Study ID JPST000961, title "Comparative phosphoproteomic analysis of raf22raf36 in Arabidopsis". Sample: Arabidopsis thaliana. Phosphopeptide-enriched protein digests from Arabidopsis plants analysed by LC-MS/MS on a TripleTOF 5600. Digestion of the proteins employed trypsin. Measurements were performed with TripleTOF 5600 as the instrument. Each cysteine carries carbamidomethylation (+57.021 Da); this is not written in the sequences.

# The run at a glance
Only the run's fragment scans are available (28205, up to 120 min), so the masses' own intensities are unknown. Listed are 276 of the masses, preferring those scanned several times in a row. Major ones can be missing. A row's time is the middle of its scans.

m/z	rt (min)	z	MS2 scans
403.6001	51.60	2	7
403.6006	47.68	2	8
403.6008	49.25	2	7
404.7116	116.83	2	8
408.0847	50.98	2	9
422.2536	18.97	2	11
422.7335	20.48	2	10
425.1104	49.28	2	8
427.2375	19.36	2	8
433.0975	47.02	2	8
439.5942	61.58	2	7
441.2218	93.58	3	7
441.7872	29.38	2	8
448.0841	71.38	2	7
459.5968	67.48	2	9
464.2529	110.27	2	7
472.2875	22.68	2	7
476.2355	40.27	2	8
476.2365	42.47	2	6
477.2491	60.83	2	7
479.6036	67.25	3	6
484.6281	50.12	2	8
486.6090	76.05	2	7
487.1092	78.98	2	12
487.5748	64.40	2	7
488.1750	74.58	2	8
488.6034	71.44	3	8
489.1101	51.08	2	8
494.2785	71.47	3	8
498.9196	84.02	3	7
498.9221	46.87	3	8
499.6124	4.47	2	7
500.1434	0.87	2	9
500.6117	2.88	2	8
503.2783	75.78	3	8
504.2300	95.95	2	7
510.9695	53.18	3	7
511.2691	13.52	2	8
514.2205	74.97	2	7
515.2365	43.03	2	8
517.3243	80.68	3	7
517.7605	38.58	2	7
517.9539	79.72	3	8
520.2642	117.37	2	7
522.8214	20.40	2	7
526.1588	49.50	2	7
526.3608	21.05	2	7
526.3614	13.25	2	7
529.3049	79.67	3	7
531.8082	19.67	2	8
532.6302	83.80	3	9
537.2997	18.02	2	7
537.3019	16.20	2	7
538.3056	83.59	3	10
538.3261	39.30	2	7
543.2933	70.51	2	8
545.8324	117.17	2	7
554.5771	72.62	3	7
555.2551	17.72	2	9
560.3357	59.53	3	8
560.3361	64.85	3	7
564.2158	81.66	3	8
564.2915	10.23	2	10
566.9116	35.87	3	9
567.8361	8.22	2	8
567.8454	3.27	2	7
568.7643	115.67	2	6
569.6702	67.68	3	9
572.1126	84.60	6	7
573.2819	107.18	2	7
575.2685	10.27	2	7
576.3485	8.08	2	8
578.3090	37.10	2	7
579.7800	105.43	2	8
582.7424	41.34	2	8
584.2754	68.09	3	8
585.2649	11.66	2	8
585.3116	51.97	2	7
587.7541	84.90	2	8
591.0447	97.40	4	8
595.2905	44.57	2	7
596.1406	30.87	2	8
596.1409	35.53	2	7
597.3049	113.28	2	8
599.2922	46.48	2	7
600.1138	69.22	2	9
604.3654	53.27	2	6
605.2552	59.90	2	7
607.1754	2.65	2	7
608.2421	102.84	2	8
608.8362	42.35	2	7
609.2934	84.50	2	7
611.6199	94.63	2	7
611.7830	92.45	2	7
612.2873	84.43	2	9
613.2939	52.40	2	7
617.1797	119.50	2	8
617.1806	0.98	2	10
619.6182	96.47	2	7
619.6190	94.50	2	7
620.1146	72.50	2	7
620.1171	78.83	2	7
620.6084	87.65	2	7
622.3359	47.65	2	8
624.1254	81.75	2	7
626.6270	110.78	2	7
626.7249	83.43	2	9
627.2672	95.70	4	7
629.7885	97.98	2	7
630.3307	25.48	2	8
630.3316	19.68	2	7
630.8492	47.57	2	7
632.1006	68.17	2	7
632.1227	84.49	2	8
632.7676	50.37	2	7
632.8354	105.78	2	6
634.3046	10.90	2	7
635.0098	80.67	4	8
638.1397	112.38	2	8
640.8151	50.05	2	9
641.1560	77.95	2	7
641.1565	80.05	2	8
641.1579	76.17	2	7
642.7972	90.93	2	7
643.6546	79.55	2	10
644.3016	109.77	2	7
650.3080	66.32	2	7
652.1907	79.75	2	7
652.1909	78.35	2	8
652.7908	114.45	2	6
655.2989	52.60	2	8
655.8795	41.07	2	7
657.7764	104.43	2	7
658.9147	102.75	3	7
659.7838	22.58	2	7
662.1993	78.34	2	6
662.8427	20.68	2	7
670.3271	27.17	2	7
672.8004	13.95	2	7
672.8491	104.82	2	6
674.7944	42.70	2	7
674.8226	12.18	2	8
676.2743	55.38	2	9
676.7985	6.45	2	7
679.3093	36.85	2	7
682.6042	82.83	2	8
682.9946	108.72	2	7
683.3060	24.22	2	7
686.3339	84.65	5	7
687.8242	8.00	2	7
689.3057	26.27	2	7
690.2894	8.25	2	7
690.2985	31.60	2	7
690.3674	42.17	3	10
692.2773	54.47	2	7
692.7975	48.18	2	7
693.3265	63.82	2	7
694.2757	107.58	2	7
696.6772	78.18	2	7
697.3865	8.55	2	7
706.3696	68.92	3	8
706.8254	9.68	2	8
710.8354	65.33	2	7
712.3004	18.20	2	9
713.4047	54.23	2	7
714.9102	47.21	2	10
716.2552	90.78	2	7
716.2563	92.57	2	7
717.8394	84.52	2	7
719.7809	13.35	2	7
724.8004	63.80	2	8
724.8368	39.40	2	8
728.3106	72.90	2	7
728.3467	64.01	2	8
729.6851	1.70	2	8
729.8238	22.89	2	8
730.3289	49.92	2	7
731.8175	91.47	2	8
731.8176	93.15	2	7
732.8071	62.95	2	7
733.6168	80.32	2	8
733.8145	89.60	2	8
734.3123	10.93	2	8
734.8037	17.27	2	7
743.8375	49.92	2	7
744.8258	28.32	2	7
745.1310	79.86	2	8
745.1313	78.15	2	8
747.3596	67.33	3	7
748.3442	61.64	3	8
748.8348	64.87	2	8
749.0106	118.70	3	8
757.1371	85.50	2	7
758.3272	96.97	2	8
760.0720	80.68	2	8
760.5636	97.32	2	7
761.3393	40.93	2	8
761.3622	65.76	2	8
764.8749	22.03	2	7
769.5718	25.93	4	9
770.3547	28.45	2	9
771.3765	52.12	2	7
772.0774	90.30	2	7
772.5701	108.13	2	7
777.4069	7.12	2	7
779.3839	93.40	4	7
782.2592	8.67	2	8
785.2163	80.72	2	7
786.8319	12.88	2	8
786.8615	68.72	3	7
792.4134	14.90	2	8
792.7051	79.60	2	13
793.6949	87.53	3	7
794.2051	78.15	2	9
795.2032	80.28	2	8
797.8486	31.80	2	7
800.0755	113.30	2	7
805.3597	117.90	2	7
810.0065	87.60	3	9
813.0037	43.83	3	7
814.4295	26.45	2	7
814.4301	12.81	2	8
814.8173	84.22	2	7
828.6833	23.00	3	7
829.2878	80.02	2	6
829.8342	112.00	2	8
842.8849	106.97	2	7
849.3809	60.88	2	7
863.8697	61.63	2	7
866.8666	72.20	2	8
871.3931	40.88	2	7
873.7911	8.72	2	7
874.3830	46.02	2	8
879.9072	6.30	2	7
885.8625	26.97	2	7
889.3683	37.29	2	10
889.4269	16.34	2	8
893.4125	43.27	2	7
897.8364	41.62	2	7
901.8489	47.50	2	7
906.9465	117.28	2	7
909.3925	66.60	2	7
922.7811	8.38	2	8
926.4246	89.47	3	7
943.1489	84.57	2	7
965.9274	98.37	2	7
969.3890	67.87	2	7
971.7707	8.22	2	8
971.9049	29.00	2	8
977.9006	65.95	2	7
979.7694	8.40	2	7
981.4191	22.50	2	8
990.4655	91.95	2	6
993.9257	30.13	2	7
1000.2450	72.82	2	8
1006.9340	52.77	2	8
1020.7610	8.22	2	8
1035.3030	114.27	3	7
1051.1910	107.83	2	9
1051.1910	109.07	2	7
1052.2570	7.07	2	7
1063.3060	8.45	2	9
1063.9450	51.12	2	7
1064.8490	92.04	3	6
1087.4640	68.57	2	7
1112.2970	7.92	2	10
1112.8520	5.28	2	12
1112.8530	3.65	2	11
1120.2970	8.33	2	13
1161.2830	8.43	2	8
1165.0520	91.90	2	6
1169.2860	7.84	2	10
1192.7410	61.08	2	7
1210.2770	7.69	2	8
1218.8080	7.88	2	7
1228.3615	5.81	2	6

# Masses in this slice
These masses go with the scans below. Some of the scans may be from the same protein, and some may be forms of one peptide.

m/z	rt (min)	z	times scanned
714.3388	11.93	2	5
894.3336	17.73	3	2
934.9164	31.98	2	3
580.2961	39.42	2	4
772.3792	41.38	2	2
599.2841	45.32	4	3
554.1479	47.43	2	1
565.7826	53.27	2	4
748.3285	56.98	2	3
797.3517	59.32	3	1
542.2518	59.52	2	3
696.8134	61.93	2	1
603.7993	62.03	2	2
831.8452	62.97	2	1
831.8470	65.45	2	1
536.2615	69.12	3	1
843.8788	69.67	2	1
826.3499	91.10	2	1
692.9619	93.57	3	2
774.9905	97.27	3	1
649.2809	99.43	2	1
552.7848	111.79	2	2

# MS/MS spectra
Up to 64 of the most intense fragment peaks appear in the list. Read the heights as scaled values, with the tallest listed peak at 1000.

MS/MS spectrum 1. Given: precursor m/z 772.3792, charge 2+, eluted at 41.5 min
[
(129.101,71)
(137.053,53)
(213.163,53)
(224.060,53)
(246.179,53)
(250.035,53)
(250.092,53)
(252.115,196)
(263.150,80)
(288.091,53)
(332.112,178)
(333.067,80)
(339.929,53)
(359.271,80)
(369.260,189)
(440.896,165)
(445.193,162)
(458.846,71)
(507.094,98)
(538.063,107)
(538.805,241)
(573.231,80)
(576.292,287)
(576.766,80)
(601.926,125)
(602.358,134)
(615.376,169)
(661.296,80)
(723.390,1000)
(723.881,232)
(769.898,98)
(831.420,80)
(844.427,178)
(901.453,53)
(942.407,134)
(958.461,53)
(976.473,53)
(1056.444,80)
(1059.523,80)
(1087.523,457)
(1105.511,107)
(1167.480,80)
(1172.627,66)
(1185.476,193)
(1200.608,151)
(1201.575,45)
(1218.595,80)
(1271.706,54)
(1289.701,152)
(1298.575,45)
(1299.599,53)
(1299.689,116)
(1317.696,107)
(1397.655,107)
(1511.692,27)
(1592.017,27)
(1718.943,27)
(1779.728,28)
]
Interpreted peaks: 246.18 y2+ +VK; 359.27 y3+ +I; 602.36 y6+ +GGE; 831.42 y8+ +ND; 369.26 b3+ +RLV; 942.41 b7+; 1056.44 b9+ +GG; 1185.48 b10+ +E; 1298.58 b11+ +I; 1397.66 b12+ +V; 129.10 y1-H2O+; 844.43 b7-H3PO4+; 901.45 b8-H3PO4+; 958.46 b9-H3PO4+; 1087.52 b10-H3PO4+; 1167.48 b10-H2O+; 1200.61 b11-H3PO4+; 1299.69 b12-H3PO4+; 723.39 parent-H3PO4++
First choice: RLVYT(ph)NDGGEIVK
Est. probability: 99%
Source protein: Ferredoxin--NADP reductase, leaf isozyme 1, chloroplastic (LFNR1, Q9FKW6)

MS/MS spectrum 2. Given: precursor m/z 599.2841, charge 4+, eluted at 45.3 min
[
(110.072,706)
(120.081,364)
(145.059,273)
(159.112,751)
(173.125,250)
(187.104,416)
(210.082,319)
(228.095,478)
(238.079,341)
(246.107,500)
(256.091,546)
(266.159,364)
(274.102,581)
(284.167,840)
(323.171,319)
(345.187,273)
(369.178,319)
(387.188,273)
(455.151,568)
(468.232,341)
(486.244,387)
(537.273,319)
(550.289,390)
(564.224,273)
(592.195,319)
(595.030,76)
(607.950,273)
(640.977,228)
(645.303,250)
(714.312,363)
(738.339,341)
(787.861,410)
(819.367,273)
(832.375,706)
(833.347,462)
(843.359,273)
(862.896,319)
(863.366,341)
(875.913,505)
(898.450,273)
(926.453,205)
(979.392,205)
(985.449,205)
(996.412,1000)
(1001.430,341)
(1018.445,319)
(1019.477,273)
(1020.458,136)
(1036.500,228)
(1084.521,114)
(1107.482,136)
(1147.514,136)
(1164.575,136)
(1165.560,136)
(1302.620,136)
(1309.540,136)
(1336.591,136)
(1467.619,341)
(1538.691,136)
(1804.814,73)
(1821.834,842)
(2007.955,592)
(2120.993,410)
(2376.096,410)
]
Interpreted peaks: 284.17 y2+ +HK; 832.38 y15++; 875.91 y16++ +S; 1821.83 y17+ +A; 607.95 y17+++; 640.98 y18+++ +V; 2007.96 y19+ +S; 2120.99 y20+ +I; 274.10 b3+ +DGT; 387.19 b4+ +I; 1036.50 b11+; 819.37 y7-H2O+; 1147.51 y10-NH3+; 714.31 y13-H2O++; 787.86 y14-H2O++; 1804.81 y17-NH3+; 256.09 b3-H2O+; 369.18 b4-H2O+; 145.06 a2+; 246.11 a3+; 595.03 parent-NH3++++; 455.15 int. HDSD; 110.07 immonium H; 120.08 immonium F
First choice: DGTISVASAFSGHQQAVHDSDHK
Est. probability: 90%
Source protein: Guanosine deaminase (GSDA, Q94BU8)

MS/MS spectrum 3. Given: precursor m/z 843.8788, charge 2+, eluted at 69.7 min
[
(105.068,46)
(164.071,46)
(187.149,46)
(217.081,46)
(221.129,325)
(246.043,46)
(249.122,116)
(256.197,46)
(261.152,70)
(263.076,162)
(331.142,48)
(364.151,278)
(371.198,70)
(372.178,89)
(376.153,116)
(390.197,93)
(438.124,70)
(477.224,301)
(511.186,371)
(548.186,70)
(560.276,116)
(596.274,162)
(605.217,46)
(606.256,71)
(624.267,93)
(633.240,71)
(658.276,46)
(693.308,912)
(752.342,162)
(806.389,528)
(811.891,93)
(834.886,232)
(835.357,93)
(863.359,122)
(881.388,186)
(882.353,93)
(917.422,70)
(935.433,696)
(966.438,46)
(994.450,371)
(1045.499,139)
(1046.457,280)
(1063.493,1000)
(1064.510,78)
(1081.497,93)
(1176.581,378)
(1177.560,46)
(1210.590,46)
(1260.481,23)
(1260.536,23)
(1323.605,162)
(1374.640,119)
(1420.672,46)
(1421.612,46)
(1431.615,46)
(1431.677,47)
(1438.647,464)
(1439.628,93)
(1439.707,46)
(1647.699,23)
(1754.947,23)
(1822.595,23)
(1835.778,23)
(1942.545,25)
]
Interpreted peaks: 261.15 y2+ +NK; 390.20 y3+ +E; 477.22 y4+ +S; 693.31 y6+ +SE; 806.39 y7+ +I; 935.43 y8+ +E; 1063.49 y9+ +Q; 1176.58 y10+ +I; 1323.61 y11+ +M(ox); 1438.65 y12+ +D; 249.12 b2+ +TF; 364.15 b3+ +D; 511.19 b4+ +M(ox); 624.27 b5+ +I; 752.34 b6+ +Q; 881.39 b7+ +E; 994.45 b8+ +I; 1081.50 b9+ +S; 917.42 y8-H2O+; 1045.50 y9-H2O+; 1046.46 y9-NH3+; 1374.64 y12-CH4SO+; 1421.61 y12-NH3+; 560.28 b5-CH4SO+; 606.26 b5-H2O+; 863.36 b7-H2O+; 221.13 a2+; 596.27 a5+; 834.89 parent-H2O++; 835.36 parent-NH3++; 217.08 int. SE; 376.15 int. DM(ox)I
First choice: TFDM(ox)IQEISESENK
Est. probability: 99%
Source protein: Heat shock protein 90-5, chloroplastic (HSP90-5, Q9SIF2)

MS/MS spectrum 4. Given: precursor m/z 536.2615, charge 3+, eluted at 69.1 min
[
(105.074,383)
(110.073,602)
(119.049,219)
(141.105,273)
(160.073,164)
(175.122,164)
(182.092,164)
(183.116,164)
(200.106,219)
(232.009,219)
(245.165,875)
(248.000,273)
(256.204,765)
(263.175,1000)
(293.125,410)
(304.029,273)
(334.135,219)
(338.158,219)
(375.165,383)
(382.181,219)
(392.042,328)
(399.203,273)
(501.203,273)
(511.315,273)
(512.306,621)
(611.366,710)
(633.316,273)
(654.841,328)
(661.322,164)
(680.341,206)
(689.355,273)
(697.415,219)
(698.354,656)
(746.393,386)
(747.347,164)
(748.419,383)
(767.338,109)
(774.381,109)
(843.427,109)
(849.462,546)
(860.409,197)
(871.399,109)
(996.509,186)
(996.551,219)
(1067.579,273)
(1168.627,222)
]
Interpreted peaks: 175.12 y1+ +R; 399.20 y3+ +HS; 200.11 y3++; 611.37 y5+ +VL; 748.42 y6+ +H; 849.46 y7+ +T; 996.55 y8+ +F; 1067.58 y9+ +A; 1168.63 y10+ +T; 747.35 y13++ +SS(ph)A; 382.18 y3-NH3+; 654.84 y12-H3PO4++; 698.35 y13-H3PO4++; 183.12 b2-H2O+; 110.07 immonium H
First choice: ISS(ph)ATAFTHVLHSR
Est. probability: 70%
Alternatives: IS(ph)SATAFTHVLHSR (20%); ISSAT(ph)AFTHVLHSR (5%)
Source protein: Stress-response A/B barrel domain-containing protein UP3 (UP3, Q9SIP1)

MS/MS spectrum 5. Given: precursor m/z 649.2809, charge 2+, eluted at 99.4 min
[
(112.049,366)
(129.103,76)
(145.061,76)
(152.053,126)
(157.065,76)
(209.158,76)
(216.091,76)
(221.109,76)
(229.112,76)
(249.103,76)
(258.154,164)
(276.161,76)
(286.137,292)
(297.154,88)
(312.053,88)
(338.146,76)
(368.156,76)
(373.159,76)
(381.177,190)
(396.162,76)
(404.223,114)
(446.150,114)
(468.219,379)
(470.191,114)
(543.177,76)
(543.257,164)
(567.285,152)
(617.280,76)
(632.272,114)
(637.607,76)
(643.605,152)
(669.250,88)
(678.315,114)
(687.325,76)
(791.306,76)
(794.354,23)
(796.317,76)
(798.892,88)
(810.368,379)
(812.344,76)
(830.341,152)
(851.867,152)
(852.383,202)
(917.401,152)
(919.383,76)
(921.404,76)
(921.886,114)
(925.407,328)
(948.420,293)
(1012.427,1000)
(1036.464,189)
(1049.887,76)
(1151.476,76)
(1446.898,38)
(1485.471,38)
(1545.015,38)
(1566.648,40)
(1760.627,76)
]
Interpreted peaks: 381.18 y3+ +SM(ox)K; 468.22 y4+ +S; 567.29 y5+ +V; 810.37 y7+ +DQ; 925.41 y8+ +D; 1012.43 y9+ +S; 286.14 b3+ +DGL; 830.34 b8+; 917.40 b9+ +S; 129.10 y1-H2O+; 678.32 y6-NH3+; 470.19 b5-H2O+; 812.34 b8-H2O+; 145.06 a2+; 617.28 parent-CH4SO++; 446.15 int. SDDQ
First choice: DGLSDDQVSSM(ox)K
Est. probability: 99%
Source protein: Probable calcium-binding protein CML13 (CML13, Q94AZ4)

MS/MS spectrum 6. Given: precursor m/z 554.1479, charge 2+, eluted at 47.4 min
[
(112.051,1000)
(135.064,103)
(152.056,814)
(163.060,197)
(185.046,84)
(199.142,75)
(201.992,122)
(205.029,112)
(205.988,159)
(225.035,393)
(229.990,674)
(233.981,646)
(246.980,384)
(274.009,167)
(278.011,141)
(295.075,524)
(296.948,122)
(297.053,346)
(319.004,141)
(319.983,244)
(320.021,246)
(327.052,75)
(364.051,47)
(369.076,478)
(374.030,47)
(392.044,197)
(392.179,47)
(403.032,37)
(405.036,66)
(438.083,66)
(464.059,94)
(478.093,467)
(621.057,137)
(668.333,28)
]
Interpreted peaks: nothing assigned
First choice: unassigned

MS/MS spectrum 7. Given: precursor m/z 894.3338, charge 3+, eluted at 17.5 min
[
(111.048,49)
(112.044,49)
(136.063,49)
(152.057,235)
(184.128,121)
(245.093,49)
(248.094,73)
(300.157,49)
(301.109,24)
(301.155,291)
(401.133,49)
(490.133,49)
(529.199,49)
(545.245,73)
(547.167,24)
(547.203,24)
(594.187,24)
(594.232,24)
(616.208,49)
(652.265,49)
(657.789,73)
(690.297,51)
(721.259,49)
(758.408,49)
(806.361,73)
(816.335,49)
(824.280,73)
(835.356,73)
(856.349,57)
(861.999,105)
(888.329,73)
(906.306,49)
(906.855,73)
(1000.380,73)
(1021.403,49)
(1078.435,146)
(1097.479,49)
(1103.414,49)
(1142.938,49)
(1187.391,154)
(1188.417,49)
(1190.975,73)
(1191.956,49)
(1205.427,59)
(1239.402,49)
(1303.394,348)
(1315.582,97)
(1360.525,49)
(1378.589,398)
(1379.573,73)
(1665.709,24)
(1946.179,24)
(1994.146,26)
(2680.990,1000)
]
Interpreted peaks: 301.16 y3+ +PQG; 545.25 y5+ +PM(ox); 1021.40 y9+; 1378.59 y12+ +PPY; 906.86 y16++; 300.16 b3+ +LAD; 1303.39 b12+; 1205.43 b12-H3PO4+; 1239.40 b12-CH4SO+; 888.33 parent-H2O+++; 2680.99 parent+
First choice: LADTS(ph)DGEM(ox)DGDPPYSHDHPM(ox)PQG
Est. probability: 65%
Alternatives: LADT(ph)SDGEM(ox)DGDPPYSHDHPM(ox)PQG (25%)
Source protein: Protein EMSY-LIKE 1 (EML1, Q9C7C4)

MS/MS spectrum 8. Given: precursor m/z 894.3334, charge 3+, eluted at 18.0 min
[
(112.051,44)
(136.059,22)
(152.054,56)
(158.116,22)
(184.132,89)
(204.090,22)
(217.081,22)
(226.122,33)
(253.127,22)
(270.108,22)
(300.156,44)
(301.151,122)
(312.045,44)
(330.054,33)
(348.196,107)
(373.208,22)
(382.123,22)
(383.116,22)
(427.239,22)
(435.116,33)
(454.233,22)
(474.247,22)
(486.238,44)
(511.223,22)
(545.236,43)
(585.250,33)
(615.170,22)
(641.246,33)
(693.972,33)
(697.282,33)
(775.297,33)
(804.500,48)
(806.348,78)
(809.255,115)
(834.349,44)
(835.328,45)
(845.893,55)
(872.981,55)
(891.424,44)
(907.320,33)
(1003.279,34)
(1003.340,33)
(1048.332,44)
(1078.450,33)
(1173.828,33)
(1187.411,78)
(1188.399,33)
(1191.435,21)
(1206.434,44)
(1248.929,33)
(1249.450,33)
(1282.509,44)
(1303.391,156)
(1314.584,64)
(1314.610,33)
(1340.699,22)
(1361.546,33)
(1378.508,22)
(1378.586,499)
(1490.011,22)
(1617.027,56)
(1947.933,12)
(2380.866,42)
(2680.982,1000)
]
Interpreted peaks: 301.15 y3+ +PQG; 545.24 y5+ +PM(ox); 1378.59 y12+; 1191.44 y21++; 1248.93 y22++ +D; 300.16 b3+ +LAD; 1188.40 b11+; 1303.39 b12+ +D; 2380.87 b21+; 1314.58 y12-CH4SO+; 1361.55 y12-NH3+; 585.25 b6-H3PO4+; 2680.98 parent+; 270.11 int. GDP; 435.12 int. M(ox)DGD
First choice: LADTS(ph)DGEM(ox)DGDPPYSHDHPM(ox)PQG
Est. probability: 60%
Alternatives: LADT(ph)SDGEM(ox)DGDPPYSHDHPM(ox)PQG (25%)
Source protein: Protein EMSY-LIKE 1 (EML1, Q9C7C4)

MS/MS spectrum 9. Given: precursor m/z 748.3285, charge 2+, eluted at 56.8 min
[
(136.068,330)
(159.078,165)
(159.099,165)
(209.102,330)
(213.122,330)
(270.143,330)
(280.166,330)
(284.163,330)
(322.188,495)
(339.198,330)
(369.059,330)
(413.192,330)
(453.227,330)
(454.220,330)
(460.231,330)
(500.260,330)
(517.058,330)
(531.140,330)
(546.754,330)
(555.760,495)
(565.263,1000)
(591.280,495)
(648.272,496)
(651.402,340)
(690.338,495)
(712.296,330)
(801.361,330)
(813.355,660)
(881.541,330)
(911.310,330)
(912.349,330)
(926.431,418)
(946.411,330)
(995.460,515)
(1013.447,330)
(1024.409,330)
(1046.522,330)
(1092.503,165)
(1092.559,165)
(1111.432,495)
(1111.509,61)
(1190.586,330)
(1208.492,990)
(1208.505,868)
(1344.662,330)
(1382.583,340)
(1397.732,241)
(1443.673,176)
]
Interpreted peaks: 322.19 y2+ +FR; 1024.41 y8+; 1111.43 y9+ +S; 1208.51 y10+ +P; 648.27 y11++ +S; 1382.58 y12+ +S; 565.26 y5-H3PO4+; 712.30 y6-H3PO4+; 813.36 y7-H3PO4+; 926.43 y8-H3PO4+; 555.76 y10-H3PO4++; 270.14 b3-H2O+
First choice: ISSPSLTM(ox)SSS(ph)FR
Est. probability: 70%
Alternatives: ISSPSLTM(ox)S(ph)SSFR (15%); ISSPSLTM(ox)SS(ph)SFR (15%)
Source protein: Microtubule-associated protein 70-3 (MAP70.3, Q9ZUA3)

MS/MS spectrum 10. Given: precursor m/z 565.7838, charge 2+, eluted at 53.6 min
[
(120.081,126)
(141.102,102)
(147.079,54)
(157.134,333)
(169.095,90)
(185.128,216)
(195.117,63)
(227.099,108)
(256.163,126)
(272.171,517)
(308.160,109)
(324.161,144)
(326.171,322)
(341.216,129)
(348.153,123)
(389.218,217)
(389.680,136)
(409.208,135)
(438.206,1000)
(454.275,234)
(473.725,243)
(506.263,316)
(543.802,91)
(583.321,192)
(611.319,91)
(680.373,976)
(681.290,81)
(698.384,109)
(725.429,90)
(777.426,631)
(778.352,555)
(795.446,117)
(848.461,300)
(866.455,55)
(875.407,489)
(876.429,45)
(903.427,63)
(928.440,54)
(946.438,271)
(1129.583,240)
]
Interpreted peaks: 272.17 y2+ +PR; 681.29 y5+ +ELS(ph); 778.35 y6+ +P; 389.68 y6++; 875.41 y7+ +P; 438.21 y7++; 946.44 y8+ +A; 473.73 y8++; 185.13 b2+ +AI; 256.16 b3+ +A; 454.28 y4-H3PO4+; 583.32 y5-H3PO4+; 680.37 y6-H3PO4+; 777.43 y7-H3PO4+; 389.22 y7-H3PO4++; 848.46 y8-H3PO4+; 928.44 y8-H2O+; 157.13 a2+
First choice: AIAPPELS(ph)PR
Est. probability: 99%
Source protein: Zinc finger CCCH domain-containing protein 19 (NERD, Q9SIV5)

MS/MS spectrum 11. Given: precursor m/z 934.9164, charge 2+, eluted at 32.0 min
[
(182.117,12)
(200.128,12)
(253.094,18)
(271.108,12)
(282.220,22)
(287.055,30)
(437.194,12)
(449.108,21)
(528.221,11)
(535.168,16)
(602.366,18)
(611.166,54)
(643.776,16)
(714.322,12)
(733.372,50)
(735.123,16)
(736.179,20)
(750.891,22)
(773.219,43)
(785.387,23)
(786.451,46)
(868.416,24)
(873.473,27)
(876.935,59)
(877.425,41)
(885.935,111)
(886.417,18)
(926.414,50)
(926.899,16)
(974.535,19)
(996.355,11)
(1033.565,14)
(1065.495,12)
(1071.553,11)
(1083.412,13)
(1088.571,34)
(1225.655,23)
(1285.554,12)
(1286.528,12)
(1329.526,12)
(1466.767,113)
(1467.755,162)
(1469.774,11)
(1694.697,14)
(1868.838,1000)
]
Interpreted peaks: 602.37 y6+; 786.45 y8+ +PS; 873.47 y9+ +S; 974.54 y10+ +T; 1088.57 y11+ +N; 750.89 y14++ +FQH; 996.36 b8+; 1694.70 b16+; 1071.55 y11-NH3+; 785.39 y15-H3PO4++; 271.11 b3-H3PO4+; 885.94 parent-H3PO4++; 926.41 parent-NH3++; 1868.84 parent+
First choice: NSS(ph)FQHNTSPSSGIGIR
Est. probability: 80%
Alternatives: NS(ph)SFQHNTSPSSGIGIR (15%)
Source protein: Proline-rich cell wall protein-like (At5g53330, Q8LG11)

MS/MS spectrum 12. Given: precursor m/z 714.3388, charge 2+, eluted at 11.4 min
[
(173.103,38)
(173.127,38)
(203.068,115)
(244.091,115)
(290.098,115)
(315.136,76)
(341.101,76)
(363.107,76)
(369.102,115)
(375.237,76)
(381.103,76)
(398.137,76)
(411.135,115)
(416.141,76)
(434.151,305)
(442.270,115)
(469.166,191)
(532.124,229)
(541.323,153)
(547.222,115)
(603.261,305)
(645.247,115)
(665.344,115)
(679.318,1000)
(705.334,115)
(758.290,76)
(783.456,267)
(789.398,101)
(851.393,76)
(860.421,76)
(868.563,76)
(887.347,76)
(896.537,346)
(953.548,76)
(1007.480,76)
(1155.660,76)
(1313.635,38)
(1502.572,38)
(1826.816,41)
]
Interpreted peaks: 532.12 y5+; 758.29 y7+ +LL; 541.32 b5+; 783.46 b7+ +EL; 896.54 b8+ +L; 953.55 b9+ +G; 290.10 y3-H3PO4+; 434.15 y5-H3PO4+; 665.34 parent-H3PO4++; 705.33 parent-H2O++
First choice: KAELVELLGSDS(ph)S
Est. probability: 40%
Alternatives: KAELVELLGS(ph)DSS (35%); KAELVELLGSDSS(ph) (25%)
Source protein: Rho-N domain-containing protein 1, chloroplastic (RHON1, Q94K75)

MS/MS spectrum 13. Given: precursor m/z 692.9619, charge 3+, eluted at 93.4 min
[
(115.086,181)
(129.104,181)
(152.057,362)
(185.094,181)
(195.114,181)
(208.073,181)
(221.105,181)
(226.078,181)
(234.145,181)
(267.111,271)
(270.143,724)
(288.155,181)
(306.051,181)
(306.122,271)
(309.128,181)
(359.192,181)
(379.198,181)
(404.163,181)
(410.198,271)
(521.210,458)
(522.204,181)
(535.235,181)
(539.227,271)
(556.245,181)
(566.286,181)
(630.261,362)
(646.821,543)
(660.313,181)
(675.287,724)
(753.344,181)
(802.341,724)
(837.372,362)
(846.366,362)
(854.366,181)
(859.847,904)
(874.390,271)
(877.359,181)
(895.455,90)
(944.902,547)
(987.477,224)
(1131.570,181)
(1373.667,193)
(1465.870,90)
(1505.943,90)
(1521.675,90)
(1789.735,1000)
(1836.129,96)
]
Interpreted peaks: 234.15 y2+ +SK; 802.34 y14++; 859.85 y15++ +D; 1789.74 y16+ +A; 944.90 y17++ +V; 288.16 b3+ +TSV; 359.19 b4+ +A; 129.10 y1-H2O+; 753.34 y14-H3PO4++; 846.37 y16-H3PO4++; 270.14 b3-H2O+; 660.31 parent-H3PO4+++
First choice: TSVADGSS(ph)PPHSHNIEM(ox)SK
Est. probability: 55%
Alternatives: TSVADGSSPPHS(ph)HNIEM(ox)SK (20%); TSVADGS(ph)SPPHSHNIEM(ox)SK (10%)
Source protein: Syntaxin-122 (SYP122, Q9SVC2)

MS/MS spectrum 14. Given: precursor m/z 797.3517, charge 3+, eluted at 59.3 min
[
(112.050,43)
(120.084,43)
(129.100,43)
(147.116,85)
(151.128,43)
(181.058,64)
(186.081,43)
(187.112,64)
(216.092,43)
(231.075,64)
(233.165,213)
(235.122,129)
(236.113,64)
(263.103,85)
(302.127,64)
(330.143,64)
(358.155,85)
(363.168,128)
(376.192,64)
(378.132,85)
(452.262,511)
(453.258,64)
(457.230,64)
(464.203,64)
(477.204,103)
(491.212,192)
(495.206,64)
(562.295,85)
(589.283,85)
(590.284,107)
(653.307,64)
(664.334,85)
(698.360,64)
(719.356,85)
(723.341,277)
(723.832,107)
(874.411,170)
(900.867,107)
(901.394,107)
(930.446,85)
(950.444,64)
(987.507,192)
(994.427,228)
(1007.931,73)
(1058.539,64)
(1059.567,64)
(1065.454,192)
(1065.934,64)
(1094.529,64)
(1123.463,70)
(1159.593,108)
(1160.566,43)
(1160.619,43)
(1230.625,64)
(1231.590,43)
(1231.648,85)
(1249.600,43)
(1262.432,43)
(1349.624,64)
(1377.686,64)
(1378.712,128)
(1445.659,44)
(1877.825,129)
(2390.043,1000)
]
Interpreted peaks: 147.12 y1+ +K; 452.26 y4+ +PHA; 664.33 y6+ +PD; 930.45 y8+ +HE; 1445.66 y13+; 723.34 y13++; 900.87 y16++ +STS(ph); 1007.93 y18++ +DV; 1065.45 y19++ +D; 376.19 b3+ +LFD; 491.21 b4+ +D; 590.28 b5+ +V; 233.17 a2+; 2390.04 parent+; 378.13 int. FDD; 653.31 int. PPASYH; 120.08 immonium F
First choice: LFDDVSTS(ph)PPASYHEPDPHAK
Est. probability: 65%
Alternatives: LFDDVS(ph)TSPPASYHEPDPHAK (10%); LFDDVST(ph)SPPASYHEPDPHAK (5%)
Source protein: Regulator of Vps4 activity in the MVB pathway protein (ISTL5, F4ITF9)

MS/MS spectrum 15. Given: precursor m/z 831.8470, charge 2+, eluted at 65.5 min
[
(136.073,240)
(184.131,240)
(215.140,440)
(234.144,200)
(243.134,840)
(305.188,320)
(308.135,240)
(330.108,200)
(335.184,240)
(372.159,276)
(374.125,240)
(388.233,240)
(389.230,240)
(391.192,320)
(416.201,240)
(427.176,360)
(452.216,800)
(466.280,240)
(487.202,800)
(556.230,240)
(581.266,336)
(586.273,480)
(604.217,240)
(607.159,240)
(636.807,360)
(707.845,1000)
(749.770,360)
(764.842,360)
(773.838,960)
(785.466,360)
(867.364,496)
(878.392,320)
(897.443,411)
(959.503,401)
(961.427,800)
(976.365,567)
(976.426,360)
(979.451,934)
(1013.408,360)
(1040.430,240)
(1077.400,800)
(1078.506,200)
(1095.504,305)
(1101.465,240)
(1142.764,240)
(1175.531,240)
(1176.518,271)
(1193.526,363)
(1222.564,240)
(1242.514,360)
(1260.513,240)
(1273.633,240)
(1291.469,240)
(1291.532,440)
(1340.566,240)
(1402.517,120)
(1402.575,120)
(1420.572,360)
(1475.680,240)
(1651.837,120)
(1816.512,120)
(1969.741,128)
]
Interpreted peaks: 234.14 y2+ +SK; 452.22 y4+ +M(ox)A; 581.27 y5+ +E; 976.37 y8+ +S(ph)EV; 1077.40 y9+ +T; 1291.53 y11+ +DV; 1420.57 y12+ +E; 243.13 b2+ +IE; 487.20 b4+ +ED; 586.27 b5+ +V; 878.39 y8-H3PO4+; 979.45 y9-H3PO4+; 1078.51 y10-H3PO4+; 1193.53 y11-H3PO4+; 1402.52 y12-H2O+; 1260.51 b11-H3PO4+; 215.14 a2+
First choice: IEEDVTS(ph)EVEM(ox)ASK
Est. probability: 99%
Source protein: Protein IQ-DOMAIN 32 (IQD32, Q9FXI5)

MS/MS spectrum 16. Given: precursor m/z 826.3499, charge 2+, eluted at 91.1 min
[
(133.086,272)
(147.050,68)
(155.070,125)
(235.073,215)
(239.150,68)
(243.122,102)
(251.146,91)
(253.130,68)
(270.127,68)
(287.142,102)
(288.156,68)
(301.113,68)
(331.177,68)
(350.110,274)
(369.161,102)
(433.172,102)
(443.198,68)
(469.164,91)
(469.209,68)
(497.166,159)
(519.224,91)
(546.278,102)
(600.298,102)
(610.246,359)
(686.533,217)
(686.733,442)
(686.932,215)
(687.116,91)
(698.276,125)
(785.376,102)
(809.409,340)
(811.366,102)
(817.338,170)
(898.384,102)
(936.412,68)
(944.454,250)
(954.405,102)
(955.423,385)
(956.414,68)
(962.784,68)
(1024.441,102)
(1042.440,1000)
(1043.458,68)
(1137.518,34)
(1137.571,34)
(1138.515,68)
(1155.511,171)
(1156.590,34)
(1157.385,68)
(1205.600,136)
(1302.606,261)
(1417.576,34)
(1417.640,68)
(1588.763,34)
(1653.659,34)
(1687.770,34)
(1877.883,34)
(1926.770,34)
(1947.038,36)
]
Interpreted peaks: 698.28 y6+; 811.37 y7+ +L; 898.38 y8+ +S; 955.42 y9+ +G; 1042.44 y10+ +S; 1155.51 y11+ +L; 1302.61 y12+ +F; 1417.64 y13+ +D; 235.07 b2+ +M(ox)S; 497.17 b4+ +DF; 610.25 b5+ +L; 954.41 b9+; 600.30 y6-H3PO4+; 469.21 y9-H2O++; 944.45 y10-H3PO4+; 1024.44 y10-H2O+; 1137.52 y11-H2O+; 1138.52 y11-NH3+; 433.17 b4-CH4SO+; 936.41 b9-H2O+; 817.34 parent-H2O++; 288.16 int. SLS
First choice: M(ox)SDFLSGSLSAES(ph)PK
Est. probability: 95%
Source protein: AT5g04550/T32M21_140 (At5g04550, Q9LZ71)

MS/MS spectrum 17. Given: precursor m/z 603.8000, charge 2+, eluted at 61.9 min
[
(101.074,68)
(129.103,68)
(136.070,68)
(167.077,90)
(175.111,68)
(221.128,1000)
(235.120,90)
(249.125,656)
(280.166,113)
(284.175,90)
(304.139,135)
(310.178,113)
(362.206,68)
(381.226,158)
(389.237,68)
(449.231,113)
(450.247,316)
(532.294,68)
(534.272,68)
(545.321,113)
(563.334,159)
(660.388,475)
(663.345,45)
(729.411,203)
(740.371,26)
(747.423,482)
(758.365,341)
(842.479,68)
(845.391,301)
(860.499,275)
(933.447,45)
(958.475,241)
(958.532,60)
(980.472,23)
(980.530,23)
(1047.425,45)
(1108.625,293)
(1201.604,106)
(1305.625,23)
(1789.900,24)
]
Interpreted peaks: 284.18 y2+ +HK; 381.23 y3+ +P; 758.37 y6+ +PLS(ph); 845.39 y7+ +S; 958.48 y8+ +I; 249.13 b2+ +TF; 362.21 b3+ +I; 449.23 b4+ +S; 129.10 y1-H2O+; 450.25 y4-H3PO4+; 563.33 y5-H3PO4+; 660.39 y6-H3PO4+; 747.42 y7-H3PO4+; 860.50 y8-H3PO4+; 221.13 a2+; 235.12 int. PH
First choice: TFISPLS(ph)PHK
Est. probability: 99%
Source protein: Retinoblastoma-related protein 1 (RBR1, Q9LKZ3)

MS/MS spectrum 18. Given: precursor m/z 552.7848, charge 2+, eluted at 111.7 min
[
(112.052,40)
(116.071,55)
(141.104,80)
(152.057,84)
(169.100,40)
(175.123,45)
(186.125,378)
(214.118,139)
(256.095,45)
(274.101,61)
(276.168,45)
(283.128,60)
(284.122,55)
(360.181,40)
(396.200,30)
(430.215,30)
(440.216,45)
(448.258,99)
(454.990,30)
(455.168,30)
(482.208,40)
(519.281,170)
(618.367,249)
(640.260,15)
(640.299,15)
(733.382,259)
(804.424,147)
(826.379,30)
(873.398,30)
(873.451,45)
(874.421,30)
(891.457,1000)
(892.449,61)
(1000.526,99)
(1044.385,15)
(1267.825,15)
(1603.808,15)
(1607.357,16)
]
Interpreted peaks: 276.17 y2+ +TR; 448.26 y4+ +AT; 519.28 y5+ +A; 618.37 y6+ +V; 733.38 y7+ +D; 804.42 y8+ +A; 891.46 y9+ +S; 214.12 b2+ +NV; 360.18 y3-NH3+; 873.45 y9-H2O+; 874.42 y9-NH3+; 284.12 b3-NH3+; 640.30 b7-NH3+; 186.13 a2+
First choice: NVSADVAATTR
Est. probability: 99%
Source protein: Triosephosphate isomerase, cytosolic (CTIMC, P48491)

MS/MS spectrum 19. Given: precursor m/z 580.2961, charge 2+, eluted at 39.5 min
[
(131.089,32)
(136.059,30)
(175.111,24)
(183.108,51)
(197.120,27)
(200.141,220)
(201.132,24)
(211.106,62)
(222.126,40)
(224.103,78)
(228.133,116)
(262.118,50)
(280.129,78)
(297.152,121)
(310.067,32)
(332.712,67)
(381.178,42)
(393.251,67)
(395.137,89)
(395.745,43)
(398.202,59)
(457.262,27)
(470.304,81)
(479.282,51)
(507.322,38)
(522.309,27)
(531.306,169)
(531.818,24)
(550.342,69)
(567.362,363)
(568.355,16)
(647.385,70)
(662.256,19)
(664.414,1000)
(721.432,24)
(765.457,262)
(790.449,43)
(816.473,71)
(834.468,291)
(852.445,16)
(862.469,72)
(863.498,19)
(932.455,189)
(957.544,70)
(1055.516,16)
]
Interpreted peaks: 470.30 y4+; 567.36 y5+ +P; 664.41 y6+ +P; 332.71 y6++; 765.46 y7+ +T; 932.46 y8+ +S(ph); 228.13 b2+ +NL; 395.14 b3+ +S(ph); 550.34 y5-NH3+; 647.39 y6-NH3+; 834.47 y8-H3PO4+; 211.11 b2-NH3+; 297.15 b3-H3PO4+; 398.20 b4-H3PO4+; 200.14 a2+; 531.31 parent-H3PO4++; 393.25 int. PPVV
First choice: NLS(ph)TPPPVVR
Est. probability: 99%
Source protein: Villin-4 (VLN4, O65570)

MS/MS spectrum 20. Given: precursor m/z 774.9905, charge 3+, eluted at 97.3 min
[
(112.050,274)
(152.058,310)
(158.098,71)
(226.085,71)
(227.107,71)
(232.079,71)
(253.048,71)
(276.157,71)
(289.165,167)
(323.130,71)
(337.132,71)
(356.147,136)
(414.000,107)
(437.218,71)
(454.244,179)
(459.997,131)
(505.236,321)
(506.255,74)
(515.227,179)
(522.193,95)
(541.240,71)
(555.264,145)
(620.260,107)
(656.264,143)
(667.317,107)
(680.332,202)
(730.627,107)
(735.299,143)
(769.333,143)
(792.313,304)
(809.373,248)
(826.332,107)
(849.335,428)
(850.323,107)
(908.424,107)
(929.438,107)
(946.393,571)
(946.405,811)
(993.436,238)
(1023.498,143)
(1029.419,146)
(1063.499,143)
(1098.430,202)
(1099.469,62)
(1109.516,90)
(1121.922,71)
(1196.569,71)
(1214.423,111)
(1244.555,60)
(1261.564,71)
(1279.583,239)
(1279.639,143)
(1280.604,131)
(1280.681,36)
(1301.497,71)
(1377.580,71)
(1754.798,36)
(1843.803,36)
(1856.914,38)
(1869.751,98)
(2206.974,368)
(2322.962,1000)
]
Interpreted peaks: 289.17 y2+ +NR; 505.24 y4+ +SE; 620.26 y5+ +D; 735.30 y6+ +D; 792.31 y7+ +G; 849.34 y8+ +G; 946.39 y9+ +P; 1214.42 y11+ +ST(ph); 1869.75 y17+; 454.24 b4+; 680.33 b6+ +PE; 809.37 b7+ +E; 1109.52 b10+ +VNS; 555.26 b10++; 1196.57 b11+ +S; 1377.58 b12+ +T(ph); 1029.42 y10-H3PO4+; 437.22 b4-NH3+; 1279.58 b12-H3PO4+; 2322.96 parent+; 356.15 int. PEE
First choice: KNPNPEEVNSST(ph)PGGDDSENR
Est. probability: 90%
Alternatives: KNPNPEEVNSS(ph)TPGGDDSENR (10%)
Source protein: B3 domain-containing protein REM19 (REM19, Q9XIB5)

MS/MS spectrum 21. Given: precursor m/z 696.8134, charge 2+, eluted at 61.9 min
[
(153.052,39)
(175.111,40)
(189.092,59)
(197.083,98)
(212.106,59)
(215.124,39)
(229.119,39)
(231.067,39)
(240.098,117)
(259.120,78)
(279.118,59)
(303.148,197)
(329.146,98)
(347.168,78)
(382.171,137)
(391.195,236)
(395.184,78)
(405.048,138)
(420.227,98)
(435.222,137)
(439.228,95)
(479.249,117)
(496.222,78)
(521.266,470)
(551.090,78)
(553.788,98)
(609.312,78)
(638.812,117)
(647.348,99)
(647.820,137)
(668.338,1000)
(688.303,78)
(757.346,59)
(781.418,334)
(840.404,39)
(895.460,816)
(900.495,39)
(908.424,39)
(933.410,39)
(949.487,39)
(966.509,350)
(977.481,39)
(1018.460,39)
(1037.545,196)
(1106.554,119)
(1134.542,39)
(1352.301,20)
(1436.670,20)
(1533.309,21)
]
Interpreted peaks: 420.23 y4+; 521.27 y5+ +T; 668.34 y6+ +F; 781.42 y7+ +L; 895.46 y8+ +N; 966.51 y9+ +A; 1037.55 y10+ +A; 439.23 y8-H2O++; 949.49 y9-NH3+; 1106.55 y11-H3PO4+; 553.79 y11-H3PO4++; 329.15 b4-H3PO4+; 647.82 parent-H3PO4++; 688.30 parent-NH3++
First choice: TSS(ph)AANLFTGSTR
Est. probability: 98%
Source protein: Protein-tyrosine-phosphatase PTP1 (PTP1, O82656)

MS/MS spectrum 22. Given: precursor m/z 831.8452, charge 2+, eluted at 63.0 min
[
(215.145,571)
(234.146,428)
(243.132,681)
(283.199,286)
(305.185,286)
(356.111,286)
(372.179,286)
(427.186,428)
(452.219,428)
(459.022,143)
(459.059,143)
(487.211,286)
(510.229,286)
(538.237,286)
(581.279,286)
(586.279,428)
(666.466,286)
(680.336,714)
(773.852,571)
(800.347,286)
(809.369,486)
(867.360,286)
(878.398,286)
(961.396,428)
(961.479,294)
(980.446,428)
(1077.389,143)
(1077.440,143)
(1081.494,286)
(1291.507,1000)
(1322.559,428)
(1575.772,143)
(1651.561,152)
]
The same precursor as scan 15, but 2 min earlier. The peaks in common include scan 15's b2+, b4+, b5+, y2+, y4+ and y11+.
Interpreted peaks: 234.15 y2+ +SK; 305.19 y3+ +A; 452.22 y4+ +M(ox); 680.34 y6+ +VE; 809.37 y7+ +E; 1077.44 y9+ +TS(ph); 1291.51 y11+ +DV; 243.13 b2+ +IE; 372.18 b3+ +E; 487.21 b4+ +D; 586.28 b5+ +V; 878.40 y8-H3PO4+; 1322.56 y12-H3PO4+; 215.15 a2+
First choice: IEEDVTS(ph)EVEM(ox)ASK
Est. probability: 85%
Alternatives: IEEDVT(ph)SEVEM(ox)ASK (15%)
Source protein: Protein IQ-DOMAIN 32 (IQD32, Q9FXI5)

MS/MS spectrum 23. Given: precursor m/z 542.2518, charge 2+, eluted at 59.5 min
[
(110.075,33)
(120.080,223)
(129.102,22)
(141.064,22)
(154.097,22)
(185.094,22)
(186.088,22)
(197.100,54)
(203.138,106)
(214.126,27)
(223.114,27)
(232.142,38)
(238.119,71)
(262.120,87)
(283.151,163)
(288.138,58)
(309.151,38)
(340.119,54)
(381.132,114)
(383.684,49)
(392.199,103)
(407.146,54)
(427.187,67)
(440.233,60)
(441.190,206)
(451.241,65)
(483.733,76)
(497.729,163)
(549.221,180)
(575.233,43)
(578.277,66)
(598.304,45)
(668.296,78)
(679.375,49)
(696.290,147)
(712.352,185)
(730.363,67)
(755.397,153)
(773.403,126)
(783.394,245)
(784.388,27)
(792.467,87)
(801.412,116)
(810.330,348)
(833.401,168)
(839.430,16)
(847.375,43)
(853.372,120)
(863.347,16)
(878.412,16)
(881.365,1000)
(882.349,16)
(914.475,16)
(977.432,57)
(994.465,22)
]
Interpreted peaks: 203.14 y2+ +LA; 214.13 b2+ +GR; 381.13 b3+ +S(ph); 549.22 b5+ +PA; 696.29 b6+ +F; 810.33 b7+ +N; 881.37 b8+ +A; 441.19 b8++; 994.47 b9+ +L; 497.73 b9++; 197.10 b2-NH3+; 283.15 b3-H3PO4+; 451.24 b5-H3PO4+; 598.30 b6-H3PO4+; 712.35 b7-H3PO4+; 783.39 b8-H3PO4+; 863.35 b8-H2O+; 392.20 b8-H3PO4++; 977.43 b9-NH3+; 668.30 a6+; 853.37 a8+; 186.09 int. NA; 262.12 int. FN; 120.08 immonium F
First choice: GRS(ph)PAFNALA
Est. probability: 99%
Source protein: Villin-4 (VLN4, O65570) (or a close relative)

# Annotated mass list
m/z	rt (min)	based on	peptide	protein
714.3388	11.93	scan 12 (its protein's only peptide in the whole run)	KAELVELLGSDS(ph)S (site uncertain)	RHON1 (rests on one peptide)
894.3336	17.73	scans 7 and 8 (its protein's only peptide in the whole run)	LADTS(ph)DGEM(ox)DGDPPYSHDHPM(ox)PQG (site uncertain)	EML1 (rests on one peptide)
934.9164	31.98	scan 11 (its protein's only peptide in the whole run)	NSS(ph)FQHNTSPSSGIGIR (site uncertain)	Proline-rich cell wall protein-like (Q8LG11) (rests on one peptide)
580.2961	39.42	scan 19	NLS(ph)TPPPVVR	VLN4
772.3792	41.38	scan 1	RLVYT(ph)NDGGEIVK	LFNR1
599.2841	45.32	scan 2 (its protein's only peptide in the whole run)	DGTISVASAFSGHQQAVHDSDHK	GSDA (rests on one peptide)
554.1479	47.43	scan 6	unassigned	-
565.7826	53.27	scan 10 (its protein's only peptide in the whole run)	AIAPPELS(ph)PR	NERD (rests on one peptide)
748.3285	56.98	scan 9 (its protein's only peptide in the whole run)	ISSPSLTM(ox)SSS(ph)FR (site uncertain)	MAP70.3 (rests on one peptide)
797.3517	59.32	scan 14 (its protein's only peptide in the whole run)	LFDDVSTS(ph)PPASYHEPDPHAK (site uncertain)	ISTL5 (rests on one peptide)
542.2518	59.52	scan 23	GRS(ph)PAFNALA	VLN4 (or a close relative)
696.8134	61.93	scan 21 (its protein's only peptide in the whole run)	TSS(ph)AANLFTGSTR	PTP1 (rests on one peptide)
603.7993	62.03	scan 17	TFISPLS(ph)PHK	RBR1
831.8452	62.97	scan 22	IEEDVTS(ph)EVEM(ox)ASK (site uncertain)	IQD32
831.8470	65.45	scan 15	IEEDVTS(ph)EVEM(ox)ASK	IQD32
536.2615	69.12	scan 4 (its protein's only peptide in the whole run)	ISS(ph)ATAFTHVLHSR (site uncertain)	UP3 (rests on one peptide)
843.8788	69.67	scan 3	TFDM(ox)IQEISESENK	HSP90-5
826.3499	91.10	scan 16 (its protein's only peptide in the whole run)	M(ox)SDFLSGSLSAES(ph)PK	AT5g04550/T32M21_140 (Q9LZ71) (rests on one peptide)
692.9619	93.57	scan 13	TSVADGSS(ph)PPHSHNIEM(ox)SK (site uncertain)	SYP122
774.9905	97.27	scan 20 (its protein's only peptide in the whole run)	KNPNPEEVNSST(ph)PGGDDSENR (site uncertain)	REM19 (rests on one peptide)
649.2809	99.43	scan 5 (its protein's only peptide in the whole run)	DGLSDDQVSSM(ox)K	CML13 (rests on one peptide)
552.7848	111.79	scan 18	NVSADVAATTR	CTIMC

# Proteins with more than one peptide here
- Scans 19 and 23: 2 peptides of Villin-4 (VLN4, O65570). These scans cover residues 785-794 and 804-813 of its 974 residues. 1 of the peptides could also come from a close relative.